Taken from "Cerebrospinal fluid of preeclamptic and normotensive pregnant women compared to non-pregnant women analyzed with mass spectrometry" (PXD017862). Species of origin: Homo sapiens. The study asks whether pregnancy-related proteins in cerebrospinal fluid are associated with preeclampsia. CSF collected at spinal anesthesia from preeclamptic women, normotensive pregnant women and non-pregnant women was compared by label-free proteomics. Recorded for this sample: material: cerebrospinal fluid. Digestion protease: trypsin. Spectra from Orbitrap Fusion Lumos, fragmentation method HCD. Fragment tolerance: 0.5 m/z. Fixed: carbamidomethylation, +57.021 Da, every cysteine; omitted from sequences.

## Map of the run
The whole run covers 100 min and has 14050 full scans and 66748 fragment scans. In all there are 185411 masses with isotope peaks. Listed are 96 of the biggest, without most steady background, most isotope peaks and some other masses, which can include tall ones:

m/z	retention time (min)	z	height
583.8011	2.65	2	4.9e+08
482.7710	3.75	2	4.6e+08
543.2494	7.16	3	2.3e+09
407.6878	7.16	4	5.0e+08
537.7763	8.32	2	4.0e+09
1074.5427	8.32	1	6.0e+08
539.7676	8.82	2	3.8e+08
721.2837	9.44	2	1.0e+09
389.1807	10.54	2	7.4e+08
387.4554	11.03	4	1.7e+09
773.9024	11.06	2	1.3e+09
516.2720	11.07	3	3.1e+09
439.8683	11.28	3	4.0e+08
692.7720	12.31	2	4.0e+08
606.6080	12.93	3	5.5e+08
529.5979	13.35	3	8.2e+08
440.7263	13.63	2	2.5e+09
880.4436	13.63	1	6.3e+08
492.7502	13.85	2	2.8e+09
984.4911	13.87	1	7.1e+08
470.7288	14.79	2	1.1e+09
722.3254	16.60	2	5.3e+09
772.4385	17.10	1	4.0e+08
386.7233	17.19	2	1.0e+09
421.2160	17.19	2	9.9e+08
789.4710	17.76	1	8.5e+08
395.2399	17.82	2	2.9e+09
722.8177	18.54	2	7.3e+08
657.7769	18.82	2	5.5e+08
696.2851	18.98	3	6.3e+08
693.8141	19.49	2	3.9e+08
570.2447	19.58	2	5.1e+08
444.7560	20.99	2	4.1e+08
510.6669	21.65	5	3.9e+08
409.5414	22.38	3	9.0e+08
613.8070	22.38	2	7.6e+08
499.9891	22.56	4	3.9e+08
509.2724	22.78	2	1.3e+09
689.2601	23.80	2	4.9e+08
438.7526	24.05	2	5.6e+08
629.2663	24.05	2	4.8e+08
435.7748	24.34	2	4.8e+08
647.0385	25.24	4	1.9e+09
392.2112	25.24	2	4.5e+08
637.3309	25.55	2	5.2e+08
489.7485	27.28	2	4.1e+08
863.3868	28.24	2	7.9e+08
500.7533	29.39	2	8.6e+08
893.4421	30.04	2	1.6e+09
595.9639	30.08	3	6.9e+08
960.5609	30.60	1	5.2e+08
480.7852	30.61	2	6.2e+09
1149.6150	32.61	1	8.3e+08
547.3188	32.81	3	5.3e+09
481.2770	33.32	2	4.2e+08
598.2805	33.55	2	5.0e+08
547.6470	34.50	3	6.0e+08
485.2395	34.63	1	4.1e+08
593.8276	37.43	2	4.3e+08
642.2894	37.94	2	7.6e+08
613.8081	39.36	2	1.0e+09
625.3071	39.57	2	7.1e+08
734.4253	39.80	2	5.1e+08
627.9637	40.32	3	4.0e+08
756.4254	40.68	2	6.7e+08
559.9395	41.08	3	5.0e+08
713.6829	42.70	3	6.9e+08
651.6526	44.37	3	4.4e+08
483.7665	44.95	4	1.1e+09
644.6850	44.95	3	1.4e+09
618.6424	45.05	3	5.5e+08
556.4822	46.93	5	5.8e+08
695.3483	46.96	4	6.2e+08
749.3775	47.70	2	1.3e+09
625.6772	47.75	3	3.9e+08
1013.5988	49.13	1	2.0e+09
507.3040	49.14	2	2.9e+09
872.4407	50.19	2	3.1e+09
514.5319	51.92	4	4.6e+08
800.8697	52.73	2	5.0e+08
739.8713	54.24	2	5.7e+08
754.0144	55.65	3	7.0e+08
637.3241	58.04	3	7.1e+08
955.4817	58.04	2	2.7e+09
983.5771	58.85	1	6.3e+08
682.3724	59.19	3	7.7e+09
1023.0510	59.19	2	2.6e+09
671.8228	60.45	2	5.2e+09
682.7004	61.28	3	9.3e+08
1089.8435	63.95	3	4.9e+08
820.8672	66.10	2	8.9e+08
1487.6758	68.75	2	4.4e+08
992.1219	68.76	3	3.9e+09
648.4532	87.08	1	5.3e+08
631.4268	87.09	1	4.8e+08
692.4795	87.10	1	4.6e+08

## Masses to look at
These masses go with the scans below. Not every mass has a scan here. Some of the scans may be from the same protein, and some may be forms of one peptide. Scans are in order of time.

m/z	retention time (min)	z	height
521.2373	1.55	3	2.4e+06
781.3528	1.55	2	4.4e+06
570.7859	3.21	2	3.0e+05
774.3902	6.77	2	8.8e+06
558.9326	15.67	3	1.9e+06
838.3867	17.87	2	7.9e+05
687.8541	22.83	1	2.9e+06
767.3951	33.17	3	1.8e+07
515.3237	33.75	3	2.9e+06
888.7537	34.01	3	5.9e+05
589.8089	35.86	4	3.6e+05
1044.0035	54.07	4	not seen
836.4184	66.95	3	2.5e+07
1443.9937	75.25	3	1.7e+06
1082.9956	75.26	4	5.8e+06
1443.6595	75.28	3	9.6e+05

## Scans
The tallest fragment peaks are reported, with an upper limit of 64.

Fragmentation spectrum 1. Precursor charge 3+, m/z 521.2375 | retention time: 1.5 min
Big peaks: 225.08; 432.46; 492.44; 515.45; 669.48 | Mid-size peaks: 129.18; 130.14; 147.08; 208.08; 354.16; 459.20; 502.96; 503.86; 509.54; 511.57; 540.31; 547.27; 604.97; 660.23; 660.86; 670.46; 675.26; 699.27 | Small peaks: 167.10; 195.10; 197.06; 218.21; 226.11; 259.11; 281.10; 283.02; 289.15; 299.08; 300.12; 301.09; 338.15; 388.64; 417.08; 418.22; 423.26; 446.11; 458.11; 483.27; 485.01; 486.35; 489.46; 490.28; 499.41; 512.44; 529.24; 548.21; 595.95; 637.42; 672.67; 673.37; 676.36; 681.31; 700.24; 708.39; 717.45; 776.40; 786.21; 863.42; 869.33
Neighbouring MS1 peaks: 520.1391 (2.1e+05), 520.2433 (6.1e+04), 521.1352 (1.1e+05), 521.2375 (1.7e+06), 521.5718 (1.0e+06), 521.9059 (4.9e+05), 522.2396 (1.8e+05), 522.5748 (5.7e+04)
Top hit: SHEETDSTKEEAAK, 0.99
From: Secretogranin-3 (SCG3, Q8WXD2)
Peak annotations:
- y12 2+, 669.48
- y13 3+, 492.44
- b2, 225.08
- parent-H2O 3+, 515.45
- y8 2+, 432.46
- y1-H2O, 129.18
- y1, 147.08
- b6, 699.27
- y5, 547.27
- y10 2+, 540.31
- y11 2+, 604.97
- b3, 354.16
- y6, 675.26
- y2, 218.21
- a2, 197.06
- b4, 483.27
- b6 iso1, 700.24
- b11 2+, 637.42
- y3, 289.15
- b13 2+, 708.39
- b8-H2O, 869.33
- y4, 418.22
- b7, 786.21
- y6 iso1, 676.36
- y6 2+, 338.15
- y8, 863.42
- y7 2+, 388.64
- y5-H2O, 529.24
- y5 iso1, 548.21
- y7, 776.40
- b6-H2O, 681.31

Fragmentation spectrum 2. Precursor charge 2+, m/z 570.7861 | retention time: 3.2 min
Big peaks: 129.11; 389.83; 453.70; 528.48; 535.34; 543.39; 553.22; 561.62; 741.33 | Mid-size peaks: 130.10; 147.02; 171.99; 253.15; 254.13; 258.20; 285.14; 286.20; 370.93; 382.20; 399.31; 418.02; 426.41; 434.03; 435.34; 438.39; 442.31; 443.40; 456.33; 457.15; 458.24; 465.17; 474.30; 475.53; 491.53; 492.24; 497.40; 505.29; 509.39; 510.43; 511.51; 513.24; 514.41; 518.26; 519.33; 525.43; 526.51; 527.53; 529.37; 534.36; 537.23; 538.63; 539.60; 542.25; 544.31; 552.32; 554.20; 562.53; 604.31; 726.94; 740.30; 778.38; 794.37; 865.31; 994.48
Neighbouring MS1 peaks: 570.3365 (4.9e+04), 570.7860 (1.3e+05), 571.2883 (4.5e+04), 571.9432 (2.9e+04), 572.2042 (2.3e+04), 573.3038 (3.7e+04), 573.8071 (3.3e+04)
Top hit: ASLQHGQ(deam)AAEK, 0.95
From: Golgi-associated kinase 1B (GASK1B, Q6UWH4)
Peak annotations:
- parent-H2O 2+, 561.62
- y10 2+, 535.34
- y1-H2O, 129.11
- y7, 741.33
- b3-H2O, 254.13
- y1, 147.02
- b10, 994.48
- y8 2+, 435.34
- y6, 604.31
- y4, 418.02
- b4-H2O, 382.20
- y2-H2O, 258.20
- b9, 865.31
- b5-H2O, 519.33
- b8, 794.37
- b5, 537.23

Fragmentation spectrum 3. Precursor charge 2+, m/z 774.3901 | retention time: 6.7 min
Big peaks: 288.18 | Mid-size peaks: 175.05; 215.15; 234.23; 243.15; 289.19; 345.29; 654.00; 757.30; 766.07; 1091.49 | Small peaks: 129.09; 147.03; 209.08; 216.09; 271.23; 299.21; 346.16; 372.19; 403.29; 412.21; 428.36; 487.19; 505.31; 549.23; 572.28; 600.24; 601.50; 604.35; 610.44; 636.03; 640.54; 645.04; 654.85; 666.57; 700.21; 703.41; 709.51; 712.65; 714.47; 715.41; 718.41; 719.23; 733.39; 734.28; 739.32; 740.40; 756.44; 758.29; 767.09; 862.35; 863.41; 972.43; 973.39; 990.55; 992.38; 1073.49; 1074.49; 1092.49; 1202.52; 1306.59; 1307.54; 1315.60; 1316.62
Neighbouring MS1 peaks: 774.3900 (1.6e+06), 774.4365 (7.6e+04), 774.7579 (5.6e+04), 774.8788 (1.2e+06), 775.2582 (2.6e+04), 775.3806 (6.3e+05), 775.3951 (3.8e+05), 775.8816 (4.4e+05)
Top hit: PM(ox)TQNEQKEVISK, 0.45; alternatively KTSQQEHVYEAAR picked at isotope +1, 0.10; alternatively none of these, 0.45
The evidence is split between these peptides.
Peak annotations, assuming the first:
- y2, 234.23
- b8 2+, 487.19
- y10, 1202.52
- b8, 973.39
- y1-H2O, 129.09
- y1, 147.03
- y6, 703.41
- y4-H2O, 428.36
- b6-NH3, 700.21

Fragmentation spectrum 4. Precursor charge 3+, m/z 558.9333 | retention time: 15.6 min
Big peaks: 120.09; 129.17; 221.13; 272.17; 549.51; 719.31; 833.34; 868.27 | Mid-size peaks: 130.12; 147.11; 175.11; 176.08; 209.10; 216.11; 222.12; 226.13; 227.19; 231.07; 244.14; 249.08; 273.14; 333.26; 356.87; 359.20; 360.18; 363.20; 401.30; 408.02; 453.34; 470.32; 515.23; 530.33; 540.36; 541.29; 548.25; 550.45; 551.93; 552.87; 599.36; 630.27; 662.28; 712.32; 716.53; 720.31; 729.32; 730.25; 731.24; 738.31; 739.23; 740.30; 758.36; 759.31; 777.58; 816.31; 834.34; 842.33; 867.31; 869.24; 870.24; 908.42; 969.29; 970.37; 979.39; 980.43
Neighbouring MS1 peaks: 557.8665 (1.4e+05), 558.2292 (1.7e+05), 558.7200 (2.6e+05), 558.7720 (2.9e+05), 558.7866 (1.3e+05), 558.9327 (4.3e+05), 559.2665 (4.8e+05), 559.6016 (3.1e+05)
Top hit: NENKENINGNFEPR, 0.99
From: Isoform 3 of Autotaxin (ENPP2, Q13822-3)
Peak annotations:
- immonium F, 120.09
- y2, 272.17
- y6, 719.31
- y7, 833.34
- b6, 729.32
- y4, 548.25
- y6 iso1, 720.31
- y7 iso1, 834.34
- y12 2+, 716.53
- a2, 216.11
- b6-NH3, 712.32
- y3, 401.30
- y7-NH3, 816.31
- parent-H2O 3+, 552.87
- b6 iso1, 730.25
- y5, 662.28
- y1, 175.11
- b7, 842.33
- b2-H2O, 226.13

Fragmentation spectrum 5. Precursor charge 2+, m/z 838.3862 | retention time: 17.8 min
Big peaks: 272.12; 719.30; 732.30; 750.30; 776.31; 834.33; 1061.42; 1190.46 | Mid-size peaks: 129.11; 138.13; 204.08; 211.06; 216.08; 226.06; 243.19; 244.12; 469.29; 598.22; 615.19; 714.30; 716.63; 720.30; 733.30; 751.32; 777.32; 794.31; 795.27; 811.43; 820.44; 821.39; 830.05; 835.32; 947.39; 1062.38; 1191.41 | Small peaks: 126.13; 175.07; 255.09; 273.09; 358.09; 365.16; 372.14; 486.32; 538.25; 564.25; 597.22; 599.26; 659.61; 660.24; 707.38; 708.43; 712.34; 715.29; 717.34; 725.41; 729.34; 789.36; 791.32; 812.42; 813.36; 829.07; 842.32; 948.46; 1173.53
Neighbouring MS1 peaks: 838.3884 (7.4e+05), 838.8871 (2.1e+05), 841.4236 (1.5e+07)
Relative to scan 4, this peptide measures about 0.98 Da heavier. The peaks in common include scan 4's b6, b7, y1, y2 and y6.
Top hit: NENKENIN(deam)GNFEPR, 0.95
From: Isoform 3 of Autotaxin (ENPP2, Q13822-3)
Peak annotations:
- y7, 834.33
- y2, 272.12
- y6, 719.30
- y9, 1061.42
- y10, 1190.46
- b2, 244.12
- y7 iso1, 835.32
- y10 iso1, 1191.41
- y9 iso1, 1062.38
- y8, 947.39
- y6 iso1, 720.30
- b5-NH3, 598.22
- b2-H2O, 226.06
- a2, 216.08
- b5, 615.19
- b3, 358.09
- b7, 842.32
- y2-NH3, 255.09
- y1, 175.07
- b5-H2O, 597.22
- b4, 486.32
- y8 iso1, 948.46
- b6, 729.34
- b6-NH3, 712.34

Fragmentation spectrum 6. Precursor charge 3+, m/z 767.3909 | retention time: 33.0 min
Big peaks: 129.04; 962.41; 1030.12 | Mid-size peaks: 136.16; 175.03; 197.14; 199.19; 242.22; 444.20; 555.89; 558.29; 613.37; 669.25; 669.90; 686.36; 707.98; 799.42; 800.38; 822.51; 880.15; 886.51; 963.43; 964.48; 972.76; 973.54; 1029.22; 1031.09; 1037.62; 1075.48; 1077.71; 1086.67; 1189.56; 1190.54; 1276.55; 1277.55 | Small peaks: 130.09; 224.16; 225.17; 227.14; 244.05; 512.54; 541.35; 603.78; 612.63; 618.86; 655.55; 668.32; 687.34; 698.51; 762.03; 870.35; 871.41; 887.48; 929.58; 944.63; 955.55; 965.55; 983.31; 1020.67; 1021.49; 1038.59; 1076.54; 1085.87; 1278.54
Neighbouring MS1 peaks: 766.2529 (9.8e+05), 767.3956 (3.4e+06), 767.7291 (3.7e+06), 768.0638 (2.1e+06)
Top hit: KLISVDTEHSN(deam)IYLQNGPDR, 0.80; alternatively none of these, 0.20
From: Ceruloplasmin (CP, P00450), if the peptide is right
Peak annotations:
- y18 2+, 1030.12
- y8, 962.41
- y17 2+, 973.54
- y8 iso1, 963.43
- y7, 799.42
- y19 2+, 1086.67
- y6-NH3, 669.25
- y6, 686.36
- b11 2+, 613.37
- y1, 175.03
- b10 2+, 555.89
- b12 2+, 669.90
- immonium Y, 136.16
- b8, 886.51
- y9, 1075.48
- y5, 558.29
- b2, 242.22
- y12 2+, 707.98
- y4, 444.20
- y6-H2O, 668.32
- y9 iso1, 1076.54
- b5, 541.35
- b2-NH3, 225.17
- y6 iso1, 687.34
- b9 2+, 512.54
- b2-H2O, 224.16
- b8 iso1, 887.48

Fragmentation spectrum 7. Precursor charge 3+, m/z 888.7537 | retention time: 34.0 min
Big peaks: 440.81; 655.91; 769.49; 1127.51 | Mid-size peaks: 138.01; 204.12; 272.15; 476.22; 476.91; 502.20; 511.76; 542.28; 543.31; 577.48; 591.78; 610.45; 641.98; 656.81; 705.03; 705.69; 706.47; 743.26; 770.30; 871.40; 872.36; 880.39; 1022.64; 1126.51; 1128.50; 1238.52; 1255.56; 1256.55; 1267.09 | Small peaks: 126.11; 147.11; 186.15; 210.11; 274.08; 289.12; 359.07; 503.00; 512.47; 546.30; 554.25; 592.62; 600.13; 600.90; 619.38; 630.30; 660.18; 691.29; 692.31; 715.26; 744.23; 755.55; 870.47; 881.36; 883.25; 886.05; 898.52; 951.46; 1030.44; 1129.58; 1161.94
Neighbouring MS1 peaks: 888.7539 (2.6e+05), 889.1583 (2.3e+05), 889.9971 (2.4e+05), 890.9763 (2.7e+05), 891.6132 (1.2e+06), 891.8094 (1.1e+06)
Top hit: RDDDGALHAACQVQPSATLDAAQ(deam)PR, 0.65; alternatively RDDDGALHAACQVQ(deam)PSATLDAAQPR, 0.15; alternatively none of these, 0.20
Localization is not certain.
From: Extracellular superoxide dismutase [Cu-Zn] (SOD3, P08294), if the peptide is right
Peak annotations, assuming the first:
- y11, 1127.51
- b12 2+, 655.91
- b8 2+, 440.81
- b14 2+, 769.49
- b7, 743.26
- b10 2+, 511.76
- y11 iso1, 1128.50
- b9 2+, 476.22
- y2 or b2, 272.15
- b11 2+, 591.78
- y5, 543.31
- y12, 1255.56
- b4, 502.20
- b8, 880.39
- y12 iso1, 1256.55
- b7 iso1, 744.23
- y10, 1030.44
- a3, 359.07
- b6, 630.30
- b8 iso1, 881.36
- b9, 951.46

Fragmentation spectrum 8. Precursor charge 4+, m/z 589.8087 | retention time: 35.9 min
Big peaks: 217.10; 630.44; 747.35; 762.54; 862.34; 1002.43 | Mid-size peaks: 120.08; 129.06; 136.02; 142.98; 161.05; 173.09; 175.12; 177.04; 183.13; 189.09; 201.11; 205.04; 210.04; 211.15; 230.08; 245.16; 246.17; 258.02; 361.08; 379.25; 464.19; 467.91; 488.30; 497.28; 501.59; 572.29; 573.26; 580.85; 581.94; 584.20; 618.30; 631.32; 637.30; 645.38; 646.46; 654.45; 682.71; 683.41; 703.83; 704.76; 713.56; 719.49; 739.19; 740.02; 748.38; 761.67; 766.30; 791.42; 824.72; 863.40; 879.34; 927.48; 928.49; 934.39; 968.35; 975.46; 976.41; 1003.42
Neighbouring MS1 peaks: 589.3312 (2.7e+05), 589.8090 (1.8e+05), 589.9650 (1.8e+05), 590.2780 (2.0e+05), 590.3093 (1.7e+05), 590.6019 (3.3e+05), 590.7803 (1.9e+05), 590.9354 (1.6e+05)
Top hit: AEEEHLGILGPQ(deam)LHADVGDKVK, 0.85; alternatively none of these, 0.15
From: Ceruloplasmin (CP, P00450)
Peak annotations:
- y21 3+, 762.54
- y12 2+, 654.45
- y20 3+, 719.49
- y13 2+, 682.71
- y16 2+, 824.72
- b7, 766.30
- y9, 968.35
- b18 2+, 934.39
- a2, 173.09
- b2-H2O, 183.13
- b2, 201.11
- y4 2+, 245.16
- y1-H2O, 129.06
- b8, 879.34
- y6, 645.38

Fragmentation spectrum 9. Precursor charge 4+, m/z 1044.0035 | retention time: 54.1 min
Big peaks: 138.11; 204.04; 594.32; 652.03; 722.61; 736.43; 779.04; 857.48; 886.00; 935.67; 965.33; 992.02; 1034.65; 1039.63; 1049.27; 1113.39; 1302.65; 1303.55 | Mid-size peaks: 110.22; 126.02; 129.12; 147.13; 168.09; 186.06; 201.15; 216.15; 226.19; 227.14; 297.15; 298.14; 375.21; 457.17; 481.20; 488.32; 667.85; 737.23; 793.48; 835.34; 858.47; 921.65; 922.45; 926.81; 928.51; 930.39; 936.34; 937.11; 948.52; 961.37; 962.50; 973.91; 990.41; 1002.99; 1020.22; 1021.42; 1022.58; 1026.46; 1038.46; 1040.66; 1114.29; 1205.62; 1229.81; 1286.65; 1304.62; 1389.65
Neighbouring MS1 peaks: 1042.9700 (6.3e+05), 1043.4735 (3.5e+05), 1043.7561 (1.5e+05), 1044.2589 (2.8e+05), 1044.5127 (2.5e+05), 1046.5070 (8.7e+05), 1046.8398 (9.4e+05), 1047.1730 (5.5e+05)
Top hit: NTVHDQEHIMEHLEGVIN(deam)KPEAEMSPQELQLHYFK picked at isotope +1, 0.90
From: Multiple coagulation factor deficiency protein 2 (MCFD2, Q8NI22)
Peak annotations:
- parent-H2O 4+, 1039.63
- b15 2+, 886.00
- y10, 1302.65
- y10 iso1, 1303.55
- b17 2+, 992.02
- b16 2+, 935.67
- b12 2+, 736.43
- y4, 594.32
- b19 2+ or b29 3+, 1113.39
- y1-H2O, 129.12
- b8, 961.37
- y7, 948.52
- immonium H, 110.22
- y17 2+, 1038.46
- b11 2+, 667.85
- y3, 457.17
- b2, 216.15
- y6, 835.34
- y1, 147.13
- y9 or b10, 1205.62
- b8 iso1, 962.50
- b8 2+, 481.20
- y11, 1389.65

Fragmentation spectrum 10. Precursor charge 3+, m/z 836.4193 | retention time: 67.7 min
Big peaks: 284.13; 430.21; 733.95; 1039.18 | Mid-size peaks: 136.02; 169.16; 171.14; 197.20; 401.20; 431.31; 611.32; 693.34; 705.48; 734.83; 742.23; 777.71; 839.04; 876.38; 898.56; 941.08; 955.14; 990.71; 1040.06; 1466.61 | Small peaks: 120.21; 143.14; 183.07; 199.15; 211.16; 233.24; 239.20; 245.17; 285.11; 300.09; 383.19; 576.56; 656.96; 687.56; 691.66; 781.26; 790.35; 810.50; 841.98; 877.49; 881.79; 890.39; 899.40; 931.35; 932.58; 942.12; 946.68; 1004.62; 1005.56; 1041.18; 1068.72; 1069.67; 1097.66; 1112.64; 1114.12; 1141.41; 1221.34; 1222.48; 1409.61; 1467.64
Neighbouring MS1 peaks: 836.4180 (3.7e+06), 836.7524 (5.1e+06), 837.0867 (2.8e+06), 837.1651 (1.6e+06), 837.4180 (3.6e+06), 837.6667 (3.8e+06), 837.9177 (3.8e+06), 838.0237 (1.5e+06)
Top hit: LLFPVCTPLPVEGELCHDPASR, 0.80; alternatively none of these, 0.20
From: Dickkopf-related protein 3 (DKK3, Q9UBP4), if the peptide is right
Peak annotations:
- b18 2+, 1039.18
- y4, 430.21
- y13 2+, 733.95
- y8, 955.14
- y15 2+, 839.04
- y4 iso1, 431.31
- y13, 1466.61
- immonium F, 120.21
- y13 iso1, 1467.64
- y14 2+, 790.35
- y2-NH3, 245.17
- y10, 1141.41
- a2, 199.15

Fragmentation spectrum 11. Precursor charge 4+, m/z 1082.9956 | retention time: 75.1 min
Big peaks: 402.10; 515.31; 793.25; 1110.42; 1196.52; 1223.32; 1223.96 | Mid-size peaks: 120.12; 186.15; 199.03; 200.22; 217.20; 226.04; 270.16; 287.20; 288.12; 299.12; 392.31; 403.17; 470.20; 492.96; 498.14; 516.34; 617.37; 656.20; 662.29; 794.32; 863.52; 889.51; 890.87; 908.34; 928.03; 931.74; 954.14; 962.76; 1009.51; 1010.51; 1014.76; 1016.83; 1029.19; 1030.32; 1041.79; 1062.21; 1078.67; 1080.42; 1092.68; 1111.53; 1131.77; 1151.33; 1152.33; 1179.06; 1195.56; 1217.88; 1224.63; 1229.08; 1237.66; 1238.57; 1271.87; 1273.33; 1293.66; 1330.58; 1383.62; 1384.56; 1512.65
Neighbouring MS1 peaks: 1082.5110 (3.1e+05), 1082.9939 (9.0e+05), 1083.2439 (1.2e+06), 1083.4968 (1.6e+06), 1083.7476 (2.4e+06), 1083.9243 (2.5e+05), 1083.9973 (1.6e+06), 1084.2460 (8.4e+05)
Top hit: DTANLFPQTSLTLHMWPDTEGTFNVECLTTDHYTGGMK, 0.90
From: Ceruloplasmin (CP, P00450)
Peak annotations:
- y32 3+ or y11, 1223.32
- b5, 515.31
- b4, 402.10
- y10, 1110.42
- y7, 793.25
- b3-H2O, 270.16
- y9, 1009.51
- y10 iso1, 1111.53
- b2-H2O, 199.03
- y12, 1383.62
- b3, 288.12
- immonium F, 120.12
- b5 iso1, 516.34
- parent-H2O 4+, 1078.67
- b6, 662.29
- y8, 908.34
- b2, 217.20
- y12 iso1, 1384.56
- y6, 656.20
- y7 iso1, 794.32
- b23-H2O 2+, 1293.66
- b22 2+, 1229.08
- y15 2+, 863.52
- y19 2+, 1080.42
- y4, 392.31
- y13, 1512.65

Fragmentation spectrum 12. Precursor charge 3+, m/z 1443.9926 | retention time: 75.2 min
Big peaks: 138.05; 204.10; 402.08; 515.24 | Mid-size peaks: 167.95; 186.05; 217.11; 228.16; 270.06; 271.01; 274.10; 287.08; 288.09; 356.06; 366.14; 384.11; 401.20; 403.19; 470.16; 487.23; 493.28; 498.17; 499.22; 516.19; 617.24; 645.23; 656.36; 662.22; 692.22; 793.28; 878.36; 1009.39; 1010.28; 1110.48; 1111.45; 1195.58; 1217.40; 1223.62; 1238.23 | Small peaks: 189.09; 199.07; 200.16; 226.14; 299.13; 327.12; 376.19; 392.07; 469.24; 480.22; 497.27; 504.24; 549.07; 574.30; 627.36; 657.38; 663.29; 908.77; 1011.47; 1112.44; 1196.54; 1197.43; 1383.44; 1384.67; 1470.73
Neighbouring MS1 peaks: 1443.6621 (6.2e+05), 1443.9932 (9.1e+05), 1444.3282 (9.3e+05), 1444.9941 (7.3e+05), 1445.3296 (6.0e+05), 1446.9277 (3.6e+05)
Top hit: DTANLFPQTSLTLHMWPDTEGTFNVECLTTDHYTGGMK picked at isotope +1, 0.85; alternatively none of these, 0.15
From: Ceruloplasmin (CP, P00450)
Peak annotations:
- b5, 515.24
- b4, 402.08
- b3-H2O, 270.06
- b5 iso1, 516.19
- b5-NH3, 498.17
- y7, 793.28
- b6, 662.22
- y3 2+, 167.95
- y10, 1110.48
- y9, 1009.39
- b2, 217.11
- b6-NH3 or b12 2+, 645.23
- y6, 656.36
- y11, 1223.62
- b4-H2O, 384.11
- y5, 493.28
- b3, 288.09
- y12 2+, 692.22
- y9 iso1, 1010.28
- b4 iso1, 403.19
- b5-NH3 iso1, 499.22
- y10 iso1, 1111.45
- y12, 1383.44
- y4, 392.07
- b5-H2O, 497.27
- y6 iso1, 657.38
- b2-H2O, 199.07
- b6 iso1, 663.29
- a2, 189.09

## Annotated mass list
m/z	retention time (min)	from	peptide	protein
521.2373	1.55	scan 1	SHEETDSTKEEAAK	SCG3
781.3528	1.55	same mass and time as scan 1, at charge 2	SHEETDSTKEEAAK	SCG3
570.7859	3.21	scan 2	ASLQHGQ(deam)AAEK	GASK1B
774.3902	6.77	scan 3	PM(ox)TQNEQKEVISK (only a guess)	-
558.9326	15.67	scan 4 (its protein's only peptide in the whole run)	NENKENINGNFEPR	ENPP2 (rests on one peptide)
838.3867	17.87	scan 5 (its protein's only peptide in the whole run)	NENKENIN(deam)GNFEPR	ENPP2 (rests on one peptide)
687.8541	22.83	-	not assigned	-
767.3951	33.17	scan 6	KLISVDTEHSN(deam)IYLQNGPDR (uncertain)	CP, if the peptide is right
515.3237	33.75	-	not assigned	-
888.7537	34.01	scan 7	RDDDGALHAACQVQPSATLDAAQ(deam)PR (uncertain)	SOD3, if the peptide is right
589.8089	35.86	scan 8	AEEEHLGILGPQ(deam)LHADVGDKVK	CP
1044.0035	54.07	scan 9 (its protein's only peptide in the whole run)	NTVHDQEHIMEHLEGVIN(deam)KPEAEMSPQELQLHYFK picked at isotope +1	MCFD2 (rests on one peptide)
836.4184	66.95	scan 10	LLFPVCTPLPVEGELCHDPASR (uncertain)	DKK3, if the peptide is right
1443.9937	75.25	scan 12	DTANLFPQTSLTLHMWPDTEGTFNVECLTTDHYTGGMK picked at isotope +1	CP
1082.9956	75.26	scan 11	DTANLFPQTSLTLHMWPDTEGTFNVECLTTDHYTGGMK	CP
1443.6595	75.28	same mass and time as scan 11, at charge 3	DTANLFPQTSLTLHMWPDTEGTFNVECLTTDHYTGGMK	CP

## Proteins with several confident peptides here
- Scans 8, 11 and 12: 2 peptides of Ceruloplasmin (CP, P00450). These scans cover residues 673-710 and 800-821 of its 1065 residues. Scan 6 may belong here too.